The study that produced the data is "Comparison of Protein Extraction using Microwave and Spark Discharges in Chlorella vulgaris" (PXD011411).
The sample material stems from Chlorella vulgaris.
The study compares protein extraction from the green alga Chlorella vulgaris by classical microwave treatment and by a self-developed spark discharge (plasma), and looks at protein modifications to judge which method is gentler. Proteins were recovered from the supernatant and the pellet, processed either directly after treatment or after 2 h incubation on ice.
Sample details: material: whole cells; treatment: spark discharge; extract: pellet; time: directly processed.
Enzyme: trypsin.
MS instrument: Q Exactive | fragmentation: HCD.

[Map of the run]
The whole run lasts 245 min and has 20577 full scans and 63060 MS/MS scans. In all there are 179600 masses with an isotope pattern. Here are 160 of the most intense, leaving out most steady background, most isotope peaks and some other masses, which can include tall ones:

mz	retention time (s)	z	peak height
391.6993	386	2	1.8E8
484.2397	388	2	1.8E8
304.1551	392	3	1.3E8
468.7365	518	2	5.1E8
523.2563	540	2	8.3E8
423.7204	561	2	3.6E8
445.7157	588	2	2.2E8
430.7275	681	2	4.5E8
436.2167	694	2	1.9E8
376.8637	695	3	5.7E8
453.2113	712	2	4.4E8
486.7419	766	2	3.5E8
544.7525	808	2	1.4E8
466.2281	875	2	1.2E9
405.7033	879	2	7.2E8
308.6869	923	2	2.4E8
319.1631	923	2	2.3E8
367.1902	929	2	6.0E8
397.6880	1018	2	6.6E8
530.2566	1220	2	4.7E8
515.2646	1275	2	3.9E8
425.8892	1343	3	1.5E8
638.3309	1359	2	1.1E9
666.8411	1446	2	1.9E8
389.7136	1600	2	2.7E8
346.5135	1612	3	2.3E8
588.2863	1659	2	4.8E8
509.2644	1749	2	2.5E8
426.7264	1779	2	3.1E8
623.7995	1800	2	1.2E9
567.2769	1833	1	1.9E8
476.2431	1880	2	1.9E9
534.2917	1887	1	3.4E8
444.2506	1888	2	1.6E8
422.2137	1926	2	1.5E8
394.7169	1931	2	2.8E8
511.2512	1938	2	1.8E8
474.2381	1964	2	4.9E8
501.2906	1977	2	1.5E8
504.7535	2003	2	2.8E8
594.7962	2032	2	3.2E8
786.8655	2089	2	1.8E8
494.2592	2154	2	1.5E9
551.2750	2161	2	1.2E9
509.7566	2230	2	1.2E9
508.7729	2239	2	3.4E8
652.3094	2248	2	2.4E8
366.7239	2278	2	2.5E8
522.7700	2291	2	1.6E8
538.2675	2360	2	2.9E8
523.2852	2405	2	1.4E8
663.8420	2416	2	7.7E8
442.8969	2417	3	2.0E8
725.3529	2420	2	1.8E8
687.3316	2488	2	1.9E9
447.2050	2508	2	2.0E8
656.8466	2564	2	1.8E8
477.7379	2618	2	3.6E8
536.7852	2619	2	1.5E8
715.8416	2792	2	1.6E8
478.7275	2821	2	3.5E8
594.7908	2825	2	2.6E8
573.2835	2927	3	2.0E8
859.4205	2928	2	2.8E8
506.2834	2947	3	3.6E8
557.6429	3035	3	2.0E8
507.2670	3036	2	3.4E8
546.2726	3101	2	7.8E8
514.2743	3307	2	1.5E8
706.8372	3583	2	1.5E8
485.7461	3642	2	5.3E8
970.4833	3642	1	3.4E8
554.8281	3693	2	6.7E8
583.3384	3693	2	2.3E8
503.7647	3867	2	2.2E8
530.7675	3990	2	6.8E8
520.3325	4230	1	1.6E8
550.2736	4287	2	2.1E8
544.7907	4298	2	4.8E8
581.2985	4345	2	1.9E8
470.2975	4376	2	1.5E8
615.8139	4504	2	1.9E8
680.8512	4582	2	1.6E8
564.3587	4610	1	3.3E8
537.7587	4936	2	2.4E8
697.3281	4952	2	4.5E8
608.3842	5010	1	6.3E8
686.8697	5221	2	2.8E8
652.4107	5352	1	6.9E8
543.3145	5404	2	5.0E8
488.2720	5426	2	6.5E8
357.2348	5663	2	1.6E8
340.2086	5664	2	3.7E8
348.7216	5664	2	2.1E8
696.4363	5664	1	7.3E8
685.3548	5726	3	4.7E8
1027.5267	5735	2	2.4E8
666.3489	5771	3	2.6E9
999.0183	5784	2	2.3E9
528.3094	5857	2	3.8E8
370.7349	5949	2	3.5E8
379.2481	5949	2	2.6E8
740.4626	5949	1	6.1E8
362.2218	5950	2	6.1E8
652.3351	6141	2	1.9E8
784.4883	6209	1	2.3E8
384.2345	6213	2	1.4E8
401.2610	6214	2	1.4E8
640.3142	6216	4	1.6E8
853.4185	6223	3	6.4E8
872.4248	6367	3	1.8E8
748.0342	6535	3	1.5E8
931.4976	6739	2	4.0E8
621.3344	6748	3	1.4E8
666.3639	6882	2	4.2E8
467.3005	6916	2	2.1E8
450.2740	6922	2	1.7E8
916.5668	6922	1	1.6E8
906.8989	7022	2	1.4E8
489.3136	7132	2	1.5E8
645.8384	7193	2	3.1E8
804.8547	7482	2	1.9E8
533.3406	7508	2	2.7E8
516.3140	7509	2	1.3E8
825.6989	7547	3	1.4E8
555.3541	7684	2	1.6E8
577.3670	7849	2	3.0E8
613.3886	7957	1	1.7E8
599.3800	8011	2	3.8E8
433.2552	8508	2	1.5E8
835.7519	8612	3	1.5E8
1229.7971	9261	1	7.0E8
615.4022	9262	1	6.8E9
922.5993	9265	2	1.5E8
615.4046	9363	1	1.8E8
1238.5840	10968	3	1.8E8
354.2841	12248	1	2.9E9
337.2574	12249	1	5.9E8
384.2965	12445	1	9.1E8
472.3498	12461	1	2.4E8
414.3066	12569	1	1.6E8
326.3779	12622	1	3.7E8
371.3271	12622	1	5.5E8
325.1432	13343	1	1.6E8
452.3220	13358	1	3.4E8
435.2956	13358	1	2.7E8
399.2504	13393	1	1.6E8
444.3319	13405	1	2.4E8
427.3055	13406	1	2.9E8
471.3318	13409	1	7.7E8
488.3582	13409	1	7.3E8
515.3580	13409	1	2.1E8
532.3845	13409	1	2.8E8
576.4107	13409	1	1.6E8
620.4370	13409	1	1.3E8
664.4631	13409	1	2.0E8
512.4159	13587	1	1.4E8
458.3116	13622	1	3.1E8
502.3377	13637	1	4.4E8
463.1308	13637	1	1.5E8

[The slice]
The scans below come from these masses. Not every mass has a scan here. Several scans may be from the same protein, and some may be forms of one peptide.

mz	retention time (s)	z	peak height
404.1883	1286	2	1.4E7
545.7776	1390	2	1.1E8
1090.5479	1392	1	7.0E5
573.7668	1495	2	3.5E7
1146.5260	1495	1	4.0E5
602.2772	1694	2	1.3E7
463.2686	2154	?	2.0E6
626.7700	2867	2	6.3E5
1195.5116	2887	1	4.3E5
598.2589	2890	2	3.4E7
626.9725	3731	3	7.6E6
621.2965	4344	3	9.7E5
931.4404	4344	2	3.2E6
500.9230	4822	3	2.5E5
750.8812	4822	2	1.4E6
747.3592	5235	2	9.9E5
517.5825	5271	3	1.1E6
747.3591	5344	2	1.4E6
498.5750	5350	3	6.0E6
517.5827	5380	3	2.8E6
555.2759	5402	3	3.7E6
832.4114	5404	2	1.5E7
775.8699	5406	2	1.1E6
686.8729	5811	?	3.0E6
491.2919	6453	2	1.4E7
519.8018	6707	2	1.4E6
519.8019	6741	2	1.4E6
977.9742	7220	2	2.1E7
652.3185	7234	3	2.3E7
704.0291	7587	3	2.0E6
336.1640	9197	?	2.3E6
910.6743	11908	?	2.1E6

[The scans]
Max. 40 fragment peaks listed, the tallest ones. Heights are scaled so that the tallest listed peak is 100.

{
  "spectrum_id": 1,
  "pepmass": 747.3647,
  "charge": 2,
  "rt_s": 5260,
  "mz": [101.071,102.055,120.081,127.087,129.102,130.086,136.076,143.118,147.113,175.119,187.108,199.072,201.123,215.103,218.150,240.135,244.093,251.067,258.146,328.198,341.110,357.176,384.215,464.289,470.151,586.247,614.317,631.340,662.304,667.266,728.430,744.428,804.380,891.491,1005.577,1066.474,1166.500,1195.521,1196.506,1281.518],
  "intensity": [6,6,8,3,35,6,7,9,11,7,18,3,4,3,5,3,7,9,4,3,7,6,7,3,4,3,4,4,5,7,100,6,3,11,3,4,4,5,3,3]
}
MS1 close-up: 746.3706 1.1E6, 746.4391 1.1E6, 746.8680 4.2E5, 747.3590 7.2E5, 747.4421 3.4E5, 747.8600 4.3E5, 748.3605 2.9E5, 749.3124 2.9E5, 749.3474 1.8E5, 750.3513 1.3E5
Annotation: y1 147.113; y2 218.150; y8 804.380; y10 1066.474; y11 1195.521; y12²⁺ 662.304; y1-H2O 129.102; y1-NH3 130.086; y2-NH3 201.123; a2 143.118; E immonium 102.055; F immonium 120.081
Likeliest peptide: GLKEDFDAAAEEAK - 90%

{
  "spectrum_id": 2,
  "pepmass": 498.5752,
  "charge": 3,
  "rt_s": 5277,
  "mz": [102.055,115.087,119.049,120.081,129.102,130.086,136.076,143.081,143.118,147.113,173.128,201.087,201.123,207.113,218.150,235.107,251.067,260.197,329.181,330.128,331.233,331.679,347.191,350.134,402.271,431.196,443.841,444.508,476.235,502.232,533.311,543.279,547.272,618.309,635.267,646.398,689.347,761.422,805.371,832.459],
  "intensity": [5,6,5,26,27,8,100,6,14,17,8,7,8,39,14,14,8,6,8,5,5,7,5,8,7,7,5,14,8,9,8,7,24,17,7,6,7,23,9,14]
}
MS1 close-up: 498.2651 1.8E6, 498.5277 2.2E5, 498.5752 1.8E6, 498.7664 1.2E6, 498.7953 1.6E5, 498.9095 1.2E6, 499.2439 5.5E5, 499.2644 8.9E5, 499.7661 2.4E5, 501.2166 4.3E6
Annotation: y1 147.113; y2 218.150; y3 347.191; y4 476.235; y5 547.272; y6 618.309; y7 689.347; b5 543.279; b7 805.371; y1-H2O 129.102; y1-NH3 130.086; y2-NH3 201.123; y3-H2O 329.181; a2 143.118; int AEE 330.128; E immonium 102.055; F immonium 120.081
Likeliest peptide: GLKEDFDAAAEEAK - 99%

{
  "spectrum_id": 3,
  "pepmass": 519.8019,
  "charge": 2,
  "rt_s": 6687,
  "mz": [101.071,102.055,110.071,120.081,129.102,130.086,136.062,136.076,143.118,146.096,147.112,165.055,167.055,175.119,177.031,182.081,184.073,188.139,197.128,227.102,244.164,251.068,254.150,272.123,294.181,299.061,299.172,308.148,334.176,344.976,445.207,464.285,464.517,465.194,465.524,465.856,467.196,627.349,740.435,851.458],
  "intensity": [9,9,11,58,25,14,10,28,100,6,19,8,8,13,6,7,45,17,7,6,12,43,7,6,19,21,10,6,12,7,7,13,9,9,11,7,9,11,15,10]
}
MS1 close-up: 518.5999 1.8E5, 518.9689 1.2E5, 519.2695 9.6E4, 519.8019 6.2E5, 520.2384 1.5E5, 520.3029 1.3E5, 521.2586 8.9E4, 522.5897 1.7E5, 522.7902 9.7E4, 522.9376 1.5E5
Annotation: y1 147.112; y2 294.181; y4 464.285; y5 627.349; y6 740.435; b2 299.172; y1-H2O 129.102; y1-NH3 130.086; y7-NH3 851.458; a1 143.118; int LYG 334.176; Q immonium 101.071; F immonium 120.081; Y immonium 136.076
Likeliest peptide: [+57.0215]-LQLYGLFK - 75% / anything else - 25%

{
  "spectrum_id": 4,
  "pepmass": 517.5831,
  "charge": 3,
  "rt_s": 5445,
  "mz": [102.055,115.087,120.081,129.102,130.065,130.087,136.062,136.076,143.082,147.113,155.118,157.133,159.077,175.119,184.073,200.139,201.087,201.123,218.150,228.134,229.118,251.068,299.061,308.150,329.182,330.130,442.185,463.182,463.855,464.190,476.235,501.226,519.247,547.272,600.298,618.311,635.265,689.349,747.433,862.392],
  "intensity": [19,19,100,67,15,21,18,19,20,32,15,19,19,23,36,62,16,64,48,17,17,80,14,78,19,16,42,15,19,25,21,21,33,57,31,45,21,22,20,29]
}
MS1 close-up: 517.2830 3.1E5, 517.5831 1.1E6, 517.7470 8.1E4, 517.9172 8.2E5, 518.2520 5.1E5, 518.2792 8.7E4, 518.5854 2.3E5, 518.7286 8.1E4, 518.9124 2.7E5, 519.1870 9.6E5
Against scan 2, this peptide measures about 57.02 Da heavier. Recurring here: that scan's y1, y2, y4, y5, y6 and y7. Shifted by that mass: scan 2's b5 to 600.298, b7 to 862.392.
Annotation: y1 147.113; y2 218.150; y4 476.235; y5 547.272; y6 618.311; y7 689.349; b2 228.134; b5 600.298; b7 862.392; y1-H2O 129.102; y1-NH3 130.087; y2-NH3 201.123; y3-H2O 329.182; a2 200.139; int AA-CO 115.087; int AA 143.082; int AE 201.087; int AEE 330.130; E immonium 102.055; F immonium 120.081
Likeliest peptide: [+57.0215]-GLKEDFDAAAEEAK - 70% / anything else - 30%

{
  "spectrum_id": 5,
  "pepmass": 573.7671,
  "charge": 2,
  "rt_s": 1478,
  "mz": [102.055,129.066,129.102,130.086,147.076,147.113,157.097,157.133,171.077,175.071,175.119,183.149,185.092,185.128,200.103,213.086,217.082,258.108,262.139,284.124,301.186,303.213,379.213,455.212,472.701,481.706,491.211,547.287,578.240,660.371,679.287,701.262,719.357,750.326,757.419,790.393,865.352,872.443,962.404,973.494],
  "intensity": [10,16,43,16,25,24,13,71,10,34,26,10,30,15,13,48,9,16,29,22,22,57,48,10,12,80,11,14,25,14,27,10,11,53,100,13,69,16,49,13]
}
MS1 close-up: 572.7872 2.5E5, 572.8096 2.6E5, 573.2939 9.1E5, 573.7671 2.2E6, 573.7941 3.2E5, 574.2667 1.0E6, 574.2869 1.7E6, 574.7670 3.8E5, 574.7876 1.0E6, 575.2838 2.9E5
Annotation: y1 147.113; y2 262.139; y4 491.211; y5 578.240; y6 679.287; y7 750.326; y8 865.352; y9 962.404; y9²⁺ 481.706; b2 185.128; y1-H2O 129.102; y1-NH3 130.086; y9-H2O²⁺ 472.701; a2 157.133; int PD-CO 185.092; int PD 213.086; int PDA 284.124
Likeliest peptide: ALPDATSNDDK - 99%
Further peaks fit a co-eluting peptide: SSTDPLEDKR, charge 2, m/z 574.28; its peaks: b2 175.071; y1 175.119; y2 303.213; y5 660.371; y6 757.419; y7 872.443; y8 973.494

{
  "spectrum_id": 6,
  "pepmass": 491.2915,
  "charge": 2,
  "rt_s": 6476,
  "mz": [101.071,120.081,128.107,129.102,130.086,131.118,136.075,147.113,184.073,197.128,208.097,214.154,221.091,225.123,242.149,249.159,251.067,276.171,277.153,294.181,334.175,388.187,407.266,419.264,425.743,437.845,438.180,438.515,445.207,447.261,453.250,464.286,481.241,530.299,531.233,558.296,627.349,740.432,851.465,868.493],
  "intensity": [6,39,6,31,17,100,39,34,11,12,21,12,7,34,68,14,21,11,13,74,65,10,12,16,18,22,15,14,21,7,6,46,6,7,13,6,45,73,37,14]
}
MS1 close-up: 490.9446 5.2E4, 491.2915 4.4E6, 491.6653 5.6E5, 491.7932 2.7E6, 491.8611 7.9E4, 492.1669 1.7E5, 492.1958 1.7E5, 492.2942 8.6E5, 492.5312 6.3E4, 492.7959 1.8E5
Annotation: y1 147.113; y2 294.181; y3 407.266; y4 464.286; y5 627.349; y6 740.432; y7 868.493; b2 242.149; y1-H2O 129.102; y1-NH3 130.086; y2-H2O 276.171; y2-NH3 277.153; y4-NH3 447.261; y7-NH3 851.465; b2-NH3 225.123; b5-NH3 558.296; a2 214.154; int YG 221.091; int LYG 334.175; int YGLF 481.241; Q immonium 101.071; F immonium 120.081; Y immonium 136.075
Likeliest peptide: LQLYGLFK - 99%

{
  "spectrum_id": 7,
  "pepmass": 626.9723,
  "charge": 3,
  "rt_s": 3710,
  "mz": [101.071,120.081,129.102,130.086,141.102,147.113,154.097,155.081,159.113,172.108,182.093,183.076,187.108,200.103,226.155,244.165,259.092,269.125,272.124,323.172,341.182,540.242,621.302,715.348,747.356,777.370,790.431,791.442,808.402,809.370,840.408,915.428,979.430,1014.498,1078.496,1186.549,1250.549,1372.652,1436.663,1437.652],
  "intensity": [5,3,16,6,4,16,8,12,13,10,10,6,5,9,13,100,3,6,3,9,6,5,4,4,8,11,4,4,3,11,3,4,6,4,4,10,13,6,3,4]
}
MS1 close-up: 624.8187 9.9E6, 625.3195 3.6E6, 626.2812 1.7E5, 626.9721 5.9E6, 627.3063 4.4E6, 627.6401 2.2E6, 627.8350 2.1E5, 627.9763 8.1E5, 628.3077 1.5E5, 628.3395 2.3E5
Annotation: y1 147.113; y2 244.165; y14²⁺ 747.356; y16²⁺ 840.408; b2 200.103; y1-H2O 129.102; y1-NH3 130.086; y2-H2O 226.155; y3-H2O 341.182; y16-CH4SO²⁺ 808.402; b2-H2O 182.093; b2-NH3 183.076; b3-H2O 269.125; b6-H2O 540.242; b16-H2O²⁺ 809.370; a1 101.071; a2 172.108; precursor-NH3³⁺ 621.302; int PG 155.081; int SV-CO 159.113; int SV 187.108; int VGD 272.124; F immonium 120.081
Likeliest peptide: QASVGDVSTARPGM[+15.9949]FDPK - 90%

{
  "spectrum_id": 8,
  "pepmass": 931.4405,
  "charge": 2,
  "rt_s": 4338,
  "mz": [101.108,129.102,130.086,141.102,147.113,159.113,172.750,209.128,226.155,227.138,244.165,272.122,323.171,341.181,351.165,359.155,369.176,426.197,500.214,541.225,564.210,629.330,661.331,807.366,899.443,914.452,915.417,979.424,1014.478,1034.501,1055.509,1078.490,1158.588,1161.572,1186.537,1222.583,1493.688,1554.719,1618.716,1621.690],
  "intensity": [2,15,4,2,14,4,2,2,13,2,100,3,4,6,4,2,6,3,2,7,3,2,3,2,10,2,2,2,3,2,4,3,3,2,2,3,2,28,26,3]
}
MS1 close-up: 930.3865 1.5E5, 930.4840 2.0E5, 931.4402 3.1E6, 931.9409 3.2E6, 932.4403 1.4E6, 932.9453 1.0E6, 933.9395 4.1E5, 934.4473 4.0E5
Annotation: y1 147.113; y2 244.165; y7 807.366; y9 1034.501; y11 1222.583; y12²⁺ 661.331; y14 1493.688; b4 369.176; b5 426.197; b6 541.225; b11 1055.509; b16 1618.716; y1-H2O 129.102; y1-NH3 130.086; y2-H2O 226.155; y2-NH3 227.138; y3-H2O 341.181; y11-CH4SO 1158.588; y12-CH4SO²⁺ 629.330; b4-H2O 351.165; b16-CH4SO 1554.719; precursor-CH4SO²⁺ 899.443; int VGD 272.122; int SVGD 359.155; int PGM[+15.9949]FD 564.210; K immonium 101.108
Likeliest peptide: [-17.0265]-QASVGDVSTARPGM[+15.9949]FDPK - 90%

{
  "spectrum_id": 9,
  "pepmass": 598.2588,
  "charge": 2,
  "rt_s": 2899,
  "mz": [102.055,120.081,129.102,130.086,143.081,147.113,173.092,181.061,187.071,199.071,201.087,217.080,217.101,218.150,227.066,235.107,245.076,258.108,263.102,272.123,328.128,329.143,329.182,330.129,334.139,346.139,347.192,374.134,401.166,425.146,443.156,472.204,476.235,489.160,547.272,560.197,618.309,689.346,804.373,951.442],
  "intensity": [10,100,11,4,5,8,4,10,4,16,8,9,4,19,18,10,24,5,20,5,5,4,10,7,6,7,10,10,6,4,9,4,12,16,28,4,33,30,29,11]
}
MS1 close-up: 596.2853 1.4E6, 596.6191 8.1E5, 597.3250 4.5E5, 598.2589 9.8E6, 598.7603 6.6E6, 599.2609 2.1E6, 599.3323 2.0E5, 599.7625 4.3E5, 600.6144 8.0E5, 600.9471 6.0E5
Against scan 2, the neutral mass is about 298.20 Da lighter. Shared peaks include scan 2's y1, y2, y3, y4, y5, y6 and y7. Shifted by that mass: scan 2's b5 to 245.076 (b2 here).
Annotation: y1 147.113; y2 218.150; y3 347.192; y4 476.235; y5 547.272; y6 618.309; y7 689.346; y8 804.373; y9 951.442; b2 245.076; y1-H2O 129.102; y1-NH3 130.086; y3-H2O 329.182; b2-H2O 227.066; b3-H2O 374.134; b4-H2O 489.160; b5-H2O 560.197; a1 102.055; a2 217.080; int AA 143.081; int AE-CO 173.092; int DA 187.071; int AE 201.087; int DF-CO 235.107; int DAA 258.108; int DF 263.102; int AAE 272.123; int DAAA 329.143; int AEE 330.129; int FDA 334.139; int AAEE 401.166; F immonium 120.081
Likeliest peptide: EDFDAAAEEAK - 99%

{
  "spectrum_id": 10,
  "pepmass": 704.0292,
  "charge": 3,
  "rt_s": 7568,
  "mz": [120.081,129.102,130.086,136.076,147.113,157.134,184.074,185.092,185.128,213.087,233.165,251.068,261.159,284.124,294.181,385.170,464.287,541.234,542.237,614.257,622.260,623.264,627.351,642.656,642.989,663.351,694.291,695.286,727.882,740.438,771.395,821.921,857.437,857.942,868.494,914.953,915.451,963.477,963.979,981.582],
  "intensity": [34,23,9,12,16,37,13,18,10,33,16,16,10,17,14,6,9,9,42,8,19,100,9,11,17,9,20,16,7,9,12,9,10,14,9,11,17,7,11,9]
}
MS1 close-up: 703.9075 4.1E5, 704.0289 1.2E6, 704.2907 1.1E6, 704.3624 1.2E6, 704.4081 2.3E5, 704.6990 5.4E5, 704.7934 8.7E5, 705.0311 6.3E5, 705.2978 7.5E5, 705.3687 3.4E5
Against scan 5, the neutral mass is about 963.55 Da heavier. Recurring here: scan 5's b2 and y1. Shifted by that mass, divided by the ion's charge: that scan's y9²⁺ to 963.477 (y17²⁺ here).
Annotation: y1 147.113; y2 294.181; y4 464.287; y5 627.351; y6 740.438; y7 868.494; y8 981.582; y12²⁺ 727.882; y13²⁺ 771.395; y14²⁺ 821.921; y15²⁺ 857.437; y16²⁺ 914.953; y17²⁺ 963.477; y17³⁺ 642.656; b2 185.128; y1-H2O 129.102; y1-NH3 130.086; a2 157.134; int PDA 284.124; int PDAT 385.170; F immonium 120.081; Y immonium 136.076; y17³⁺ 13C 642.989; y15²⁺ 13C 857.942; y16²⁺ 13C 915.451; y17²⁺ 13C 963.979
Likeliest peptide: ALPDATSN[+0.9840]DDKLQLYGLFK - 95%

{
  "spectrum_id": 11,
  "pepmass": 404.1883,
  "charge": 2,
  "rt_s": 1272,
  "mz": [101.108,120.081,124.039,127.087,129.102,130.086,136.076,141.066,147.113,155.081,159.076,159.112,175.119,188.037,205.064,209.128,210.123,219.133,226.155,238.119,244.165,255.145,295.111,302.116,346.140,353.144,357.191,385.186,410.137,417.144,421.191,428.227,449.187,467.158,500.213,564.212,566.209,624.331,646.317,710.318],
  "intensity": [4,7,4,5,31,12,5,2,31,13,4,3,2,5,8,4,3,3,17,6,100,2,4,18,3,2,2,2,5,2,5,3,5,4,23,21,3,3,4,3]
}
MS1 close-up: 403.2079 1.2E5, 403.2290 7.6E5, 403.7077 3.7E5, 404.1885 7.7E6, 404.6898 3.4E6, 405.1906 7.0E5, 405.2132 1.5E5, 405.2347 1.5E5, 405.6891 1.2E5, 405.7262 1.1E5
Compared with scan 8, this peptide measures about 1054.50 Da lighter. The peaks in common include that scan's y1 and y2. Shifted by that mass: scan 8's b16 to 564.212 (b5 here).
Annotation: y1 147.113; y2 244.165; y6 710.318; b2 155.081; b3 302.116; b4 449.187; b5 564.212; y1-H2O 129.102; y1-NH3 130.086; y2-H2O 226.155; y6-CH4SO 646.317; b3-CH4SO 238.119; b4-CH4SO 385.186; b5-CH4SO 500.213; a2 127.087; a4 421.191; int GM[+15.9949] 205.064; int M[+15.9949]F 295.111; int M[+15.9949]FD 410.137; int GM[+15.9949]FD 467.158; K immonium 101.108; F immonium 120.081
Likeliest peptide: PGM[+15.9949]FDPK - 99%

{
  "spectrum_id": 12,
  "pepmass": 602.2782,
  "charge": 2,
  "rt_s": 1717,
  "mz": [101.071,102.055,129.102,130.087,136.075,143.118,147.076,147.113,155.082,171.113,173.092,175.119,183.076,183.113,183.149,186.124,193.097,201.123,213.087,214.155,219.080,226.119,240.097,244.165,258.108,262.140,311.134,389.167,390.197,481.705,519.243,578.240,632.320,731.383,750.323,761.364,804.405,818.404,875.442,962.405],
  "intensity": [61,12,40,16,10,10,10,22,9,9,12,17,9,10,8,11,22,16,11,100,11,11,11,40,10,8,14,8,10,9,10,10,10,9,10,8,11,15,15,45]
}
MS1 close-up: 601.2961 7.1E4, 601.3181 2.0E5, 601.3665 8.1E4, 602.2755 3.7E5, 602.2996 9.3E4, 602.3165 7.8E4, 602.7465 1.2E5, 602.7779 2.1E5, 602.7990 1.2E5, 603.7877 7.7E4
Relative to scan 5, the neutral mass is about 57.02 Da heavier. Shared peaks include that scan's y1, y2, y5, y7, y9 and y9²⁺.
Annotation: y1 147.113; y2 262.140; y5 578.240; y7 750.323; y9 962.405; y9²⁺ 481.705; y1-H2O 129.102; y1-NH3 130.087; a1 101.071; a2 214.155; int AT-H2O 155.082; int AT 173.092; int PD 213.087
Likeliest peptide: [+57.0215]-ALPDATSNDDK - 70% / anything else - 30%

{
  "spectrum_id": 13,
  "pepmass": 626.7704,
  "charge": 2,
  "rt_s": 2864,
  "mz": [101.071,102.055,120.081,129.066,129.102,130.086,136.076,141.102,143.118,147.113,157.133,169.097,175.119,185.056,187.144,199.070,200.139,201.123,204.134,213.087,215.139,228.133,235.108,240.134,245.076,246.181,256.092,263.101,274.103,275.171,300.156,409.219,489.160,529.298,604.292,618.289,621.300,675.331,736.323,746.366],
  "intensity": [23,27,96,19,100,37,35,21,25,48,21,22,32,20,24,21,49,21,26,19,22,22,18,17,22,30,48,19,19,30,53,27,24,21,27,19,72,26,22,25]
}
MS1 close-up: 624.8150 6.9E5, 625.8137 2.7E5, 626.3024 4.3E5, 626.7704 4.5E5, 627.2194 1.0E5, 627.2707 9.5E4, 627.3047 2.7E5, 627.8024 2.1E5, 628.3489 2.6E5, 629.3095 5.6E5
Annotation: y1 147.113; y5 604.292; y6 675.331; y7 746.366; b2 245.076; y1-H2O 129.102; y1-NH3 130.086; y2-H2O 200.139; y2-NH3 201.123; b4-H2O 489.160; a1 102.055; F immonium 120.081
Likeliest peptide: EDFDAAAEE[+57.0215]AK - 35% / EDFDAAAE[+57.0215]EAK - 30% / anything else - 35%
Same sequence; the site is what is uncertain.

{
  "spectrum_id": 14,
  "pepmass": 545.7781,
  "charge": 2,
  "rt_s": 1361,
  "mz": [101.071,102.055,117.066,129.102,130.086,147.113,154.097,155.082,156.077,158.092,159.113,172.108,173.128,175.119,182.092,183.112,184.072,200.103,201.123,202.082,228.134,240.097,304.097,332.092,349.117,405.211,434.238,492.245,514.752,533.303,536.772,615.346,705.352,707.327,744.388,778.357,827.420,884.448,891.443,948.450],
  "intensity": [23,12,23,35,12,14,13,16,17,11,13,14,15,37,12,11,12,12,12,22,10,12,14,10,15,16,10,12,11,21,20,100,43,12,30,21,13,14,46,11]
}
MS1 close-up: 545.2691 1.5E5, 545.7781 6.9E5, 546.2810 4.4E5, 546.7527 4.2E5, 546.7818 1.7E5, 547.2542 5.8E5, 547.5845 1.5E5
Annotation: y1 175.119; y4 434.238; y5 533.303; y7 705.352; y9 891.443; b2 200.103; y1-NH3 158.092; b2-H2O 182.092; a1 101.071; a2 172.108; precursor-H2O²⁺ 536.772
Likeliest peptide: QASVGDVSTAR - 99%

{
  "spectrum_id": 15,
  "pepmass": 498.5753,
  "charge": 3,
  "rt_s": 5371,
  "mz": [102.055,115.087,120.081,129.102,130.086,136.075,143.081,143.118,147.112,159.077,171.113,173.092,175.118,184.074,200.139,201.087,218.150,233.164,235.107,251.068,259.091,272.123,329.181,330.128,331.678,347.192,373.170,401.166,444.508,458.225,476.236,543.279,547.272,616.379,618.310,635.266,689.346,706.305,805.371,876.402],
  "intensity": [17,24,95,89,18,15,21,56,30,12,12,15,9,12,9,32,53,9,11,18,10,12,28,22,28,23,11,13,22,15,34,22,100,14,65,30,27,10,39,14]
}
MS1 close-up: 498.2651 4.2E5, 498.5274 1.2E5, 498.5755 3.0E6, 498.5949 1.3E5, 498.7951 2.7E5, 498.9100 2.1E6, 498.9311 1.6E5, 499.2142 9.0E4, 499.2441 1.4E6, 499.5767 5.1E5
Same precursor as scan 2, but 2 min later. The peaks in common include scan 2's b7, y1, y2, y3, y4, y5, y6 and y7.
Annotation: y1 147.112; y2 218.150; y3 347.192; y4 476.236; y5 547.272; y6 618.310; y7 689.346; b2 171.113; b5 543.279; b7 805.371; b8 876.402; y1-H2O 129.102; y1-NH3 130.086; y2-H2O 200.139; y3-H2O 329.181; y4-H2O 458.225; a2 143.118; int AA-CO 115.087; int AA 143.081; int AE-CO 173.092; int AE 201.087; int EE 259.091; int AAE 272.123; int AEE 330.128; int KED 373.170; int AAEE 401.166; E immonium 102.055; F immonium 120.081
Likeliest peptide: GLKEDFDAAAEEAK - 99%

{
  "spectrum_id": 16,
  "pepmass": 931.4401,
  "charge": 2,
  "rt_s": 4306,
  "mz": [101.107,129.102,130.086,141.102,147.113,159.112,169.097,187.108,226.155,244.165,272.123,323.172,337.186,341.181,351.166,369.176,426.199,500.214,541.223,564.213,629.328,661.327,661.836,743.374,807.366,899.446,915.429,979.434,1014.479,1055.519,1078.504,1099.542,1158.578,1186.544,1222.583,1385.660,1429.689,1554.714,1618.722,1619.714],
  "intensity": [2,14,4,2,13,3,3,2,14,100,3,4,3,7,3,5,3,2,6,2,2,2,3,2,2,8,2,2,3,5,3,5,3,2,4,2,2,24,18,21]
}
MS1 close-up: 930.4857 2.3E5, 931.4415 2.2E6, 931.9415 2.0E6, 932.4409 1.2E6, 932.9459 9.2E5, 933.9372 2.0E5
The same precursor as scan 8. Shared peaks include that scan's b6, b11, b16, y1, y2, y7, y11 and y12²⁺.
Annotation: y1 147.113; y2 244.165; y7 807.366; y11 1222.583; y12²⁺ 661.327; b4 369.176; b5 426.199; b6 541.223; b11 1055.519; b16 1618.722; y1-H2O 129.102; y1-NH3 130.086; y2-H2O 226.155; y3-H2O 341.181; y7-CH4SO 743.374; y12-CH4SO²⁺ 629.328; b4-H2O 351.166; b16-CH4SO 1554.714; precursor-CH4SO²⁺ 899.446; int SV-CO 159.112; int SV-H2O 169.097; int SV 187.108; int VGD 272.123; int PGM[+15.9949]FD 564.213; K immonium 101.107; b16 13C 1619.714
Likeliest peptide: [-17.0265]-QASVGDVSTARPGM[+15.9949]FDPK - 90%

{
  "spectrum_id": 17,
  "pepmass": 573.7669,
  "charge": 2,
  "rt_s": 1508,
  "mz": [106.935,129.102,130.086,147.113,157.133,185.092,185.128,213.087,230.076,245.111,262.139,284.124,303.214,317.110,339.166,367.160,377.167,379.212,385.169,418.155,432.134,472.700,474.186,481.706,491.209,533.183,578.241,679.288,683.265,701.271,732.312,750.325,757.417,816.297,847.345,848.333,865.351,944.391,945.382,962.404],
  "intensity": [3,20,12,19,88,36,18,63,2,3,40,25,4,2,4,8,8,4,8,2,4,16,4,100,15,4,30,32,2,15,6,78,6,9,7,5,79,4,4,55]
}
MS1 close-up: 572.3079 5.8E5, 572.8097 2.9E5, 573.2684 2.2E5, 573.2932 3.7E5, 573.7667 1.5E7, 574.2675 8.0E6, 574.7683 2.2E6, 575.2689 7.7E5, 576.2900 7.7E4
The same precursor as scan 5. Shared peaks include scan 5's y2, y4, y5, y6, y7, y8, y9 and y9²⁺.
Annotation: y1 147.113; y2 262.139; y3 377.167; y4 491.209; y5 578.241; y6 679.288; y7 750.325; y8 865.351; y9 962.404; y9²⁺ 481.706; b2 185.128; y1-H2O 129.102; y1-NH3 130.086; y2-NH3 245.111; y4-NH3 474.186; y7-H2O 732.312; y8-H2O 847.345; y8-NH3 848.333; y9-H2O 944.391; y9-NH3 945.382; y9-H2O²⁺ 472.700; a2 157.133; int PD-CO 185.092; int PD 213.087; int ND 230.076; int PDA 284.124; int SND 317.110; int PDAT 385.169; int TSND 418.155; int SNDD 432.134
Likeliest peptide: ALPDATSNDDK - 99%

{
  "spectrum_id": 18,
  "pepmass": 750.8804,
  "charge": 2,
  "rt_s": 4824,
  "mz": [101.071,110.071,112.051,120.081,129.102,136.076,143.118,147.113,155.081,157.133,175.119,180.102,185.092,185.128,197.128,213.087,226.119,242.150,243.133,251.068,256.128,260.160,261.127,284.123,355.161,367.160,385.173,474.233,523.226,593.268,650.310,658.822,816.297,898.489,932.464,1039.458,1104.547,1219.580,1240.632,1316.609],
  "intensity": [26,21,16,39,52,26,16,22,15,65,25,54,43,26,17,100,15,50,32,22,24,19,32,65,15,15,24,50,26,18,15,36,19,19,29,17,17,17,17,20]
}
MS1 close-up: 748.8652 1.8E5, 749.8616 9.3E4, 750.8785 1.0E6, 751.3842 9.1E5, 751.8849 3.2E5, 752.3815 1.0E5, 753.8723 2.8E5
Compared with scan 5, the neutral mass is about 354.23 Da heavier. Recurring here: scan 5's b2. Moved by the same mass, divided by the ion's charge: that scan's y5 to 932.464 (y8 here), y7 to 1104.547 (y10 here), y8 to 1219.580 (y11 here), y9 to 1316.609 (y12 here), y9²⁺ to 658.822 (y12²⁺ here).
Annotation: y2 260.160; y8 932.464; y10 1104.547; y11 1219.580; y12 1316.609; y12²⁺ 658.822; b2 185.128; y2-H2O 242.150; y2-NH3 243.133; y12-NH3²⁺ 650.310; a2 157.133; int PDA 284.123; int PDAT 385.173; Q immonium 101.071
Likeliest peptide: ALPDATSNDDKLQL - 90%

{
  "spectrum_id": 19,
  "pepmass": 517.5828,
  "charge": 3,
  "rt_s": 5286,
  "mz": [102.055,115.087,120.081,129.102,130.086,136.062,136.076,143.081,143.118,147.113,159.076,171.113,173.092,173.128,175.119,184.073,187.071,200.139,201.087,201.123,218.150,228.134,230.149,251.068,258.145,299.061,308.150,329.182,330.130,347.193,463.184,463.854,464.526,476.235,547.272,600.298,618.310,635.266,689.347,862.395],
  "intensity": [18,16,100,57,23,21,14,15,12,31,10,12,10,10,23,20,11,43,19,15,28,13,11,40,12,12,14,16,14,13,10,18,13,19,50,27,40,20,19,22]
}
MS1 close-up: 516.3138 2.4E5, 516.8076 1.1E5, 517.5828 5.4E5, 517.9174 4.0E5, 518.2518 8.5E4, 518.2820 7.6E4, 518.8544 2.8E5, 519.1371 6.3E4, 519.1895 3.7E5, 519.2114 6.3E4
Relative to scan 15, this peptide measures about 57.02 Da heavier. Shared peaks include that scan's y1, y2, y3, y4, y5, y6 and y7. Moved by the same mass: scan 15's b2 to 228.134, b5 to 600.298, b7 to 862.395.
Annotation: y1 147.113; y2 218.150; y3 347.193; y4 476.235; y5 547.272; y6 618.310; y7 689.347; b2 228.134; b5 600.298; b7 862.395; y1-H2O 129.102; y1-NH3 130.086; y2-NH3 201.123; y3-H2O 329.182; a2 200.139; int AA-CO 115.087; int AA 143.081; int DA-CO 159.076; int AE-CO 173.092; int DA 187.071; int AE 201.087; int KE-CO 230.149; int KE 258.145; int AEE 330.130; E immonium 102.055; F immonium 120.081
Likeliest peptide: [+57.0215]-GLKEDFDAAAEEAK - 60% / GLKE[+57.0215]DFDAAAEEAK - 5% / anything else - 35%
Same sequence; the site is what is uncertain.

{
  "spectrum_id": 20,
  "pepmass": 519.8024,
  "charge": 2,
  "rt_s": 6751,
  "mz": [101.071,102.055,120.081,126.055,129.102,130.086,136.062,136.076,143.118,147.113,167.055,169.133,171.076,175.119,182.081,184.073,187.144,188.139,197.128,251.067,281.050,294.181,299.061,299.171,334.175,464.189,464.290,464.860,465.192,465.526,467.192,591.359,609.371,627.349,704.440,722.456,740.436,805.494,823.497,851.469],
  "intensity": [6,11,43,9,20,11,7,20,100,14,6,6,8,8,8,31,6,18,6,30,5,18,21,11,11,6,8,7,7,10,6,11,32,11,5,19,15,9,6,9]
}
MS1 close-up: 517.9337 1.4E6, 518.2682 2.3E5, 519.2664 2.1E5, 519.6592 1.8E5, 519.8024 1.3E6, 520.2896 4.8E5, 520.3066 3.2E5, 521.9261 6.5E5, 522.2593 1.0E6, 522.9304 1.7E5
Compared with scan 6, this peptide measures about 57.02 Da heavier. The peaks in common include that scan's y1, y2, y4, y5 and y6. Moved by the same mass: scan 6's b2 to 299.171.
Annotation: y1 147.113; y2 294.181; y4 464.290; y5 627.349; y6 740.436; b2 299.171; y1-H2O 129.102; y1-NH3 130.086; y7-NH3 851.469; a1 143.118; int LYG 334.175; Q immonium 101.071; F immonium 120.081; Y immonium 136.076
Likeliest peptide: [+57.0215]-LQLYGLFK - 75% / anything else - 25%

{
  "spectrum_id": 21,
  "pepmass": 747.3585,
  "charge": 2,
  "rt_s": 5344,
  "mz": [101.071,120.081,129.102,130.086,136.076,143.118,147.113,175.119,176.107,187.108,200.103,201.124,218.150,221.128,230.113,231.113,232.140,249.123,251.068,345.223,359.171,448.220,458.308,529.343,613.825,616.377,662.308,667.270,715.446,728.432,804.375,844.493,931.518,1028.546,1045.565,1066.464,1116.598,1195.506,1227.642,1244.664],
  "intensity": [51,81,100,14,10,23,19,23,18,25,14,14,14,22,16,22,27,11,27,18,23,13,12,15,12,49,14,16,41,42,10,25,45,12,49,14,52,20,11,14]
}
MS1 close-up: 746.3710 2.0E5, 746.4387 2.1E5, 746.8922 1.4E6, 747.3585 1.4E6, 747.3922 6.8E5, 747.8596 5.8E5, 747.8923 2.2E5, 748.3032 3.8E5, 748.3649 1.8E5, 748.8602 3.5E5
Same precursor as scan 1. Shared peaks include that scan's y1, y2, y8, y10, y11 and y12²⁺.
Annotation: y1 147.113; y2 218.150; y8 804.375; y10 1066.464; y11 1195.506; y12²⁺ 662.308; y1-H2O 129.102; y1-NH3 130.086; y2-NH3 201.124; a2 143.118; F immonium 120.081
Likeliest peptide: GLKEDFDAAAEEAK - 90%
Further peaks fit a co-eluting peptide: FTQANSEVSALLGR, charge 2, m/z 746.89; its peaks: y1 175.119; y2 232.140; b2 249.123; y3 345.223; b4 448.220; y4 458.308; y5 529.343; y6 616.377; y7 715.446; y8 844.493; y9 931.518; y10 1045.565; y11 1116.598; y12 1244.664

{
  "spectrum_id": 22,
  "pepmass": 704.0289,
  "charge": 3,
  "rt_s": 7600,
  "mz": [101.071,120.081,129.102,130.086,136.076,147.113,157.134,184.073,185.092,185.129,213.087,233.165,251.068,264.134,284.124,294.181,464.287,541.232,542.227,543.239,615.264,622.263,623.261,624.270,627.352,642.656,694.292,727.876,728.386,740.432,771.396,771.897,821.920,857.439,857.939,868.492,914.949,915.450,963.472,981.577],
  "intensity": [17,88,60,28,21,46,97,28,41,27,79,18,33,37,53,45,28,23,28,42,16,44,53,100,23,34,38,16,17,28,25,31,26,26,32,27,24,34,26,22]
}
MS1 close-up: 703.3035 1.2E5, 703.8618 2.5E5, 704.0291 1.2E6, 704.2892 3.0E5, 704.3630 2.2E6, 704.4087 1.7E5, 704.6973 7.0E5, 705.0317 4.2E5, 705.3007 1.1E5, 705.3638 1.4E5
Same precursor as scan 10. The peaks in common include scan 10's y8, y12²⁺, y13²⁺, y14²⁺, y15²⁺, y16²⁺, y17²⁺ and y17³⁺.
Annotation: y1 147.113; y2 294.181; y4 464.287; y5 627.352; y6 740.432; y7 868.492; y8 981.577; y12²⁺ 727.876; y13²⁺ 771.396; y14²⁺ 821.920; y15²⁺ 857.439; y16²⁺ 914.949; y17²⁺ 963.472; y17³⁺ 642.656; b2 185.129; y1-H2O 129.102; y1-NH3 130.086; a2 157.134; int PD-CO 185.092; int PD 213.087; int PDA 284.124; Q immonium 101.071; F immonium 120.081; Y immonium 136.076; y13²⁺ 13C 771.897; y15²⁺ 13C 857.939; y16²⁺ 13C 915.450
Likeliest peptide: ALPDATSN[+0.9840]DDKLQLYGLFK - 95%

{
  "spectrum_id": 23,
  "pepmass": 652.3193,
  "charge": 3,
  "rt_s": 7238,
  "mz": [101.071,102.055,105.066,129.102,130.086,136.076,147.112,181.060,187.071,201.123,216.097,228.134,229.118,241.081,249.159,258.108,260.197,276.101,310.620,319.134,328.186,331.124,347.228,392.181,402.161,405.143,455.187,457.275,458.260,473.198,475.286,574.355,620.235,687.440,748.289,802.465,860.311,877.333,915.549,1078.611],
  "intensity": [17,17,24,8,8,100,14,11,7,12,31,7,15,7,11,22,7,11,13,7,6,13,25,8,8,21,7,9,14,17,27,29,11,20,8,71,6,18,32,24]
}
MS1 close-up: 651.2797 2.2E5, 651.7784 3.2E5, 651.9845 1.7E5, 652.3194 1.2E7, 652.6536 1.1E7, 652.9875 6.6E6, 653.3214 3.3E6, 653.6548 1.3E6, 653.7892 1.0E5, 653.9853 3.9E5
Annotation: y1 147.112; y2 260.197; y3 347.228; y4 475.286; y5 574.355; y6 687.440; y7 802.465; y8 915.549; y9 1078.611; b2 216.097; b3 331.124; b4 402.161; b5 473.198; b6 620.235; b7 748.289; b8 877.333; y1-H2O 129.102; y1-NH3 130.086; y4-H2O 457.275; y4-NH3 458.260; b5-H2O 455.187; b8-NH3 860.311; int DA 187.071; int SL 201.123; int VQ 228.134; int ID 229.118; int QE 258.108; int M[+15.9949]Q 276.101; int DLV 328.186; int YID 392.181; int M[+15.9949]QE 405.143; Q immonium 101.071; E immonium 102.055; Y immonium 136.076
Likeliest peptide: SQDAAM[+15.9949]QEYIDLVQSLK - 99%

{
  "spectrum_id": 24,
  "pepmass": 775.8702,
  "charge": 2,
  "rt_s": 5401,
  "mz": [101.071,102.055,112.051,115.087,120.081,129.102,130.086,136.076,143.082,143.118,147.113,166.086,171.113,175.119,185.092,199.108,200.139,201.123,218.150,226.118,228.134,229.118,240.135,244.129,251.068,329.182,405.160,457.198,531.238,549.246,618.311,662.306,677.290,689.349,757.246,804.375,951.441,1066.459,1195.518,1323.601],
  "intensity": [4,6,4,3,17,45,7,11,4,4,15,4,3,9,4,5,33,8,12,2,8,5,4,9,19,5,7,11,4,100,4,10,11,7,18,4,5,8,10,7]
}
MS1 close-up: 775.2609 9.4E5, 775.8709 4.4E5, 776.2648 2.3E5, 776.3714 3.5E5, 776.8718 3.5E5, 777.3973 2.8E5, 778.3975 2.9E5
Compared with scan 1, this peptide measures about 57.01 Da heavier. Shared peaks include scan 1's y1, y2, y8, y10, y11 and y12²⁺.
Annotation: y1 147.113; y2 218.150; y6 618.311; y7 689.349; y8 804.375; y9 951.441; y10 1066.459; y11 1195.518; y12 1323.601; y12²⁺ 662.306; b2 228.134; y1-H2O 129.102; y1-NH3 130.086; y2-NH3 201.123; y3-H2O 329.182; a2 200.139; E immonium 102.055; F immonium 120.081
Likeliest peptide: [+57.0215]-GLKEDFDAAAEEAK - 70% / anything else - 30%

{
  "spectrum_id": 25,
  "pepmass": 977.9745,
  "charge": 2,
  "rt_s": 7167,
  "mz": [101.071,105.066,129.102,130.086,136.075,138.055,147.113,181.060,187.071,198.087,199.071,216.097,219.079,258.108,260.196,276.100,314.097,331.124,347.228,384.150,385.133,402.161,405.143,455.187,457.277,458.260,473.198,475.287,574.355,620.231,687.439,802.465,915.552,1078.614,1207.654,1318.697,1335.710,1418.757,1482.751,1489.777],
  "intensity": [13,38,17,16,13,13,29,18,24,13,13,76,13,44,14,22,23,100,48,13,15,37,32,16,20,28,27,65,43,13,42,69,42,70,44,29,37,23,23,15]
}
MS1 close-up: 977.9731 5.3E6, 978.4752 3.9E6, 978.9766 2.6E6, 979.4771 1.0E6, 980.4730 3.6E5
Same neutral mass as scan 23, in a different charge state. Recurring here: scan 23's y2, y3, y4, y5, y6, y7, y8 and y9.
Annotation: y1 147.113; y2 260.196; y3 347.228; y4 475.287; y5 574.355; y6 687.439; y7 802.465; y8 915.552; y9 1078.614; y10 1207.654; y11 1335.710; y12 1482.751; b2 216.097; b3 331.124; b4 402.161; b5 473.198; b6 620.231; y1-H2O 129.102; y1-NH3 130.086; y4-H2O 457.277; y4-NH3 458.260; y11-NH3 1318.697; y12-CH4SO 1418.757; b2-H2O 198.087; b2-NH3 199.071; b3-NH3 314.097; b4-H2O 384.150; b4-NH3 385.133; b5-H2O 455.187; int DA 187.071; int AM[+15.9949] 219.079; int QE 258.108; int M[+15.9949]Q 276.100; int M[+15.9949]QE 405.143; Q immonium 101.071; Y immonium 136.075
Likeliest peptide: SQDAAM[+15.9949]QEYIDLVQSLK - 99%

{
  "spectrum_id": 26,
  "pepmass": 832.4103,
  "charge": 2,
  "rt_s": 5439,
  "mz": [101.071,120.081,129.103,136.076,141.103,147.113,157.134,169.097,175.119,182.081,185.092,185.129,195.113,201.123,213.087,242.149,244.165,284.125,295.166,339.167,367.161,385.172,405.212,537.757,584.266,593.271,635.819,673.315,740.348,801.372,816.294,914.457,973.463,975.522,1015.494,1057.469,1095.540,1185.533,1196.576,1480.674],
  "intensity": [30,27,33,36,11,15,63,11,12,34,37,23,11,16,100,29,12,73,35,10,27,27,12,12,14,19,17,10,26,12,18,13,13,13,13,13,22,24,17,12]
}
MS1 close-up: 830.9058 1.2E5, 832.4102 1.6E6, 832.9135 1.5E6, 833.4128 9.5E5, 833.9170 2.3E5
Relative to scan 18, the neutral mass is about 163.06 Da heavier. Shared peaks include scan 18's b2. Shifted by that mass, divided by the ion's charge: scan 18's y8 to 1095.540 (y9 here), y12²⁺ to 740.348 (y13²⁺ here).
Annotation: y1 182.081; y2 295.166; y9 1095.540; y10 1196.576; y13²⁺ 740.348; b2 185.129; y3-H2O 405.212; a2 157.134; int PDA 284.125; int PDAT 385.172; Q immonium 101.071; Y immonium 136.076
Likeliest peptide: ALPDATSNDDKLQLY - 85% / anything else - 15%

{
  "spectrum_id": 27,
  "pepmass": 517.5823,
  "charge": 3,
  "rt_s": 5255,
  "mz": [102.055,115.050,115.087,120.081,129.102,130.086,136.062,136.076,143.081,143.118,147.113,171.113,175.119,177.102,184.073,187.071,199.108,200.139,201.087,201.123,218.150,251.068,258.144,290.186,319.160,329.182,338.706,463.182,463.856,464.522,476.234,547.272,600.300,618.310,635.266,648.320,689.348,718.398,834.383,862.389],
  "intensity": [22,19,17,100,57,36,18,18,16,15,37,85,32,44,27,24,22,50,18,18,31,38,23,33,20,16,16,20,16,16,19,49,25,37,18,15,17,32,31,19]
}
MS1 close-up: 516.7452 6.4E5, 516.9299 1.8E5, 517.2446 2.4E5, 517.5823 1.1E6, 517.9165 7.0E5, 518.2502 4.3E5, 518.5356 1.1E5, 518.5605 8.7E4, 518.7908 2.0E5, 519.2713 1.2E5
Annotation: y1 147.113; y2 218.150; y4 476.234; y5 547.272; y6 618.310; y7 689.348; b1 115.050; b5 600.300; b7 862.389; y1-H2O 129.102; y1-NH3 130.086; y2-NH3 201.123; y3-H2O 329.182; a2 200.139; int AA-CO 115.087; int AA 143.081; int DA 187.071; int AE 201.087; int KE 258.144; E immonium 102.055; F immonium 120.081
Likeliest peptide: [+57.0215]-GLKEDFDAAAEEAK - 40% / GLKE[+57.0215]DFDAAAEEAK - 15% / GLKED[+57.0215]FDAAAEEAK - 10% / GLK[+57.0215]EDFDAAAEEAK - 5% / anything else - 30%
Same sequence; the site is what is uncertain.

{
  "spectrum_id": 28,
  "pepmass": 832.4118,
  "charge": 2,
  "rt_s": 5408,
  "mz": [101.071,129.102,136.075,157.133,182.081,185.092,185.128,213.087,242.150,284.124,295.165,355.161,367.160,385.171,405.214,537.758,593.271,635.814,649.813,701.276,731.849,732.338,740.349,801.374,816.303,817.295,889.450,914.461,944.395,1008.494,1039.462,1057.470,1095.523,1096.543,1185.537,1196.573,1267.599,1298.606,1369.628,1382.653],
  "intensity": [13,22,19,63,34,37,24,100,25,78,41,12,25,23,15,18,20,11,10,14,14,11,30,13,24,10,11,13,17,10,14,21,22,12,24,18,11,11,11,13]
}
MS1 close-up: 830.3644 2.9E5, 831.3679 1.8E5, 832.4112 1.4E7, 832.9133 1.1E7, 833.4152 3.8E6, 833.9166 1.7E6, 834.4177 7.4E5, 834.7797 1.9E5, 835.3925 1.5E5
Same precursor as scan 26. Recurring here: that scan's b2, y1, y2, y9, y10 and y13²⁺.
Annotation: y1 182.081; y2 295.165; y8 1008.494; y9 1095.523; y10 1196.573; y11 1267.599; y12 1382.653; y13²⁺ 740.349; b2 185.128; y3-H2O 405.214; a2 157.133; int PDA 284.124; int PDAT 385.171; Q immonium 101.071; Y immonium 136.075
Likeliest peptide: ALPDATSNDDKLQLY - 99%

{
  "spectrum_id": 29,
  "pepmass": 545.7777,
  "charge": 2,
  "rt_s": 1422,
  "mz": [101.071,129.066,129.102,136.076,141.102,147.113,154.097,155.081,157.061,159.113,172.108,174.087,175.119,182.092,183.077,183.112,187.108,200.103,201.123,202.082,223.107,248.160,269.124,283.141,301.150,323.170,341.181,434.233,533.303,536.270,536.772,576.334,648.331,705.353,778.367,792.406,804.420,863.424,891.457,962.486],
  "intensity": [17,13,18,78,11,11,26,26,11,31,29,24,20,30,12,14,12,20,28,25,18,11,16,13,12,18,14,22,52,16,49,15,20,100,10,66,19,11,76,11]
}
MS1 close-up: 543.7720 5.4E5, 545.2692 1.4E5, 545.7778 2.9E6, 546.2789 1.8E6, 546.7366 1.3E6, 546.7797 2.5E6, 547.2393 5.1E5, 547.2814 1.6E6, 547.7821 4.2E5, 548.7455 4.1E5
Same precursor as scan 14. Recurring here: scan 14's b2, y1, y4, y5, y7 and y9.
Annotation: y1 175.119; y4 434.233; y5 533.303; y6 648.331; y7 705.353; y8 804.420; y9 891.457; y10 962.486; b2 200.103; b2-H2O 182.092; b2-NH3 183.077; b3-H2O 269.124; a1 101.071; a2 172.108; precursor-H2O²⁺ 536.772; int SV-CO 159.113; int SV 187.108
Likeliest peptide: QASVGDVSTAR - 99%

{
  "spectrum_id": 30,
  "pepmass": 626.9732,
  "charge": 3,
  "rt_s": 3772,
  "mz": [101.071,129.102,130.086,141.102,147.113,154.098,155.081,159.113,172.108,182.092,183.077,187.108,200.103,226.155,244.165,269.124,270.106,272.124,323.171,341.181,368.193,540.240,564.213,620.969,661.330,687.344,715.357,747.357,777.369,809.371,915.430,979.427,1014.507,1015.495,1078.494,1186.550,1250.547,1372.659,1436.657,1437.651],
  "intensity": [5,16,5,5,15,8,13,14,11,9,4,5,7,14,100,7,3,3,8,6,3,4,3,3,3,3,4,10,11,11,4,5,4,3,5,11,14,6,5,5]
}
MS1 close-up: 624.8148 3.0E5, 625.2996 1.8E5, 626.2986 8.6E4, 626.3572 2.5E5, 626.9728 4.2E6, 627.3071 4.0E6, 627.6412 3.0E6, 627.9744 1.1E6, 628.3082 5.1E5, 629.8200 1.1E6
The same precursor as scan 7. The peaks in common include that scan's b2, y1, y2 and y14²⁺.
Annotation: y1 147.113; y2 244.165; y12²⁺ 661.330; y14²⁺ 747.357; b2 200.103; y1-H2O 129.102; y1-NH3 130.086; y2-H2O 226.155; y3-H2O 341.181; y14-CH4SO²⁺ 715.357; b2-H2O 182.092; b2-NH3 183.077; b3-H2O 269.124; b3-NH3 270.106; b4-H2O 368.193; b6-H2O 540.240; b16-H2O²⁺ 809.371; a1 101.071; a2 172.108; precursor-H2O³⁺ 620.969; int PG 155.081; int SV-CO 159.113; int SV 187.108; int VGD 272.124; int PGM[+15.9949]FD 564.213
Likeliest peptide: QASVGDVSTARPGM[+15.9949]FDPK - 90%

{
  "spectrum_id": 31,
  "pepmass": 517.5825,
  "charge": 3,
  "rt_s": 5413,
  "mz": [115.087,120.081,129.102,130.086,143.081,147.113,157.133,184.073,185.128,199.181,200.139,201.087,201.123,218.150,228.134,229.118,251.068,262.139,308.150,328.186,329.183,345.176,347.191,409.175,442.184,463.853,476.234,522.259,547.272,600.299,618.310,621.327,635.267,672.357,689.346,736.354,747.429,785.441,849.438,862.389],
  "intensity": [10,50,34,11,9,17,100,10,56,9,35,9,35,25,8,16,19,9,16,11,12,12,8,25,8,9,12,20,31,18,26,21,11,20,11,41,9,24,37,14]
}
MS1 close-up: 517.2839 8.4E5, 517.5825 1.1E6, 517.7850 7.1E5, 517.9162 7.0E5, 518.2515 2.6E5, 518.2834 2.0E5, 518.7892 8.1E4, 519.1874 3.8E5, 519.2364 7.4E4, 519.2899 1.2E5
Compared with scan 15, the neutral mass is about 57.02 Da heavier. Shared peaks include that scan's y1, y2, y3, y4, y5, y6 and y7. Moved by the same mass: scan 15's b2 to 228.134, b5 to 600.299, b7 to 862.389.
Annotation: y1 147.113; y2 218.150; y3 347.191; y4 476.234; y5 547.272; y6 618.310; y7 689.346; y7²⁺ 345.176; b2 228.134; b5 600.299; b7 862.389; y1-H2O 129.102; y1-NH3 130.086; y2-NH3 201.123; y3-H2O 329.183; a2 200.139; F immonium 120.081
Likeliest peptide: [+57.0215]-GLKEDFDAAAEEAK - 70% / anything else - 30%

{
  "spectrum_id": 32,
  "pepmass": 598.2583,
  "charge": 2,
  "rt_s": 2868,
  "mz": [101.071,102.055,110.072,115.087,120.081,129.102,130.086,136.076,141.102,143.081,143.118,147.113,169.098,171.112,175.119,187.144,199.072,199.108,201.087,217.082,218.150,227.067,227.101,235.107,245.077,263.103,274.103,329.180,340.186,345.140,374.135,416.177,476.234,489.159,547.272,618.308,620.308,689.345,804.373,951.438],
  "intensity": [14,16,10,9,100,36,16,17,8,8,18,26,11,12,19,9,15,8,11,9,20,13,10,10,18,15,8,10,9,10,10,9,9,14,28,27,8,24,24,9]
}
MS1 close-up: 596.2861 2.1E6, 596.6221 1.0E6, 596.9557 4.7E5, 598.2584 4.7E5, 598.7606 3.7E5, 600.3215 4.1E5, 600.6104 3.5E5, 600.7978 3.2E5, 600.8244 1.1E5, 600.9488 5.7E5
The same precursor as scan 9. Shared peaks include scan 9's y1, y2, y4, y5, y6, y7, y8 and y9.
Annotation: y1 147.113; y2 218.150; y4 476.234; y5 547.272; y6 618.308; y7 689.345; y8 804.373; y9 951.438; b2 245.077; y1-H2O 129.102; y1-NH3 130.086; y3-H2O 329.180; b2-H2O 227.067; b3-H2O 374.135; b4-H2O 489.159; a1 102.055; a2 217.082; int AA-CO 115.087; int AA 143.081; int AE 201.087; int DF-CO 235.107; int DF 263.103; F immonium 120.081
Likeliest peptide: EDFDAAAEEAK - 99%

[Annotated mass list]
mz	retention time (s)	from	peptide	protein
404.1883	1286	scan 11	PGM[+15.9949]FDPK	ACB domain-containing protein (A0A9D4YU83)
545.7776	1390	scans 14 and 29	QASVGDVSTAR	ACB domain-containing protein (A0A9D4YU83)
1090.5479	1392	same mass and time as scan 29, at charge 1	QASVGDVSTAR	ACB domain-containing protein (A0A9D4YU83)
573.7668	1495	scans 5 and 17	ALPDATSNDDK	ACB domain-containing protein (A0A9D4YU83)
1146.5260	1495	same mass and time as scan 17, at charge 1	ALPDATSNDDK	ACB domain-containing protein (A0A9D4YU83)
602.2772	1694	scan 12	[+57.0215]-ALPDATSNDDK (uncertain)	ACB domain-containing protein (A0A9D4YU83), if the peptide is right
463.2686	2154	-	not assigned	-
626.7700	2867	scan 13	EDFDAAAEE[+57.0215]AK (only a guess)	ACB domain-containing protein (A0A9D4YU83), if the peptide is right
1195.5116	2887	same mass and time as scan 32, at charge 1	EDFDAAAEEAK	ACB domain-containing protein (A0A9D4YU83)
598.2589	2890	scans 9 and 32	EDFDAAAEEAK	ACB domain-containing protein (A0A9D4YU83)
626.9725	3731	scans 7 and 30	QASVGDVSTARPGM[+15.9949]FDPK	ACB domain-containing protein (A0A9D4YU83)
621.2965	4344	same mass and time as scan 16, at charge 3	[-17.0265]-QASVGDVSTARPGM[+15.9949]FDPK	ACB domain-containing protein (A0A9D4YU83)
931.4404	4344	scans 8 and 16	[-17.0265]-QASVGDVSTARPGM[+15.9949]FDPK	ACB domain-containing protein (A0A9D4YU83)
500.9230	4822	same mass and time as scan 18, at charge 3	ALPDATSNDDKLQL	ACB domain-containing protein (A0A9D4YU83)
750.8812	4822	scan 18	ALPDATSNDDKLQL	ACB domain-containing protein (A0A9D4YU83)
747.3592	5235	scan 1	GLKEDFDAAAEEAK	ACB domain-containing protein (A0A9D4YU83)
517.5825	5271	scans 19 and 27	[+57.0215]-GLKEDFDAAAEEAK (uncertain)	ACB domain-containing protein (A0A9D4YU83), if the peptide is right
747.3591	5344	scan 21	GLKEDFDAAAEEAK	ACB domain-containing protein (A0A9D4YU83)
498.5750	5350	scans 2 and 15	GLKEDFDAAAEEAK	ACB domain-containing protein (A0A9D4YU83)
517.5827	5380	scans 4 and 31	[+57.0215]-GLKEDFDAAAEEAK (uncertain)	ACB domain-containing protein (A0A9D4YU83), if the peptide is right
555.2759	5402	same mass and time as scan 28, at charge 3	ALPDATSNDDKLQLY	ACB domain-containing protein (A0A9D4YU83)
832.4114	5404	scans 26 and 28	ALPDATSNDDKLQLY	ACB domain-containing protein (A0A9D4YU83)
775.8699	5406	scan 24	[+57.0215]-GLKEDFDAAAEEAK (uncertain)	ACB domain-containing protein (A0A9D4YU83), if the peptide is right
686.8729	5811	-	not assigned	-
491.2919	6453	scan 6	LQLYGLFK	ACB domain-containing protein (A0A9D4YU83)
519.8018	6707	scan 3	[+57.0215]-LQLYGLFK (uncertain)	ACB domain-containing protein (A0A9D4YU83), if the peptide is right
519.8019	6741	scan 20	[+57.0215]-LQLYGLFK (uncertain)	ACB domain-containing protein (A0A9D4YU83), if the peptide is right
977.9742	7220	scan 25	SQDAAM[+15.9949]QEYIDLVQSLK	ACB domain-containing protein (A0A9D4YU83)
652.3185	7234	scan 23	SQDAAM[+15.9949]QEYIDLVQSLK	ACB domain-containing protein (A0A9D4YU83)
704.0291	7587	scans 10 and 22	ALPDATSN[+0.9840]DDKLQLYGLFK	ACB domain-containing protein (A0A9D4YU83)
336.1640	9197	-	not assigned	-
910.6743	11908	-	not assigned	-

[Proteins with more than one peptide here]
- Scans 1, 2, 5, 6, 7, 8, 9, 10, 11, 14, 15, 16, 17, 18, 21, 22, 23, 25, 26, 28, 29, 30 and 32: 11 peptides of ACB domain-containing protein (D9Q98_006846, A0A9D4YU83). These scans cover residues 2-52 and 67-83 of its 87 residues. Scans 3, 4, 12, 13, 19, 20, 24, 27 and 31 may belong here too.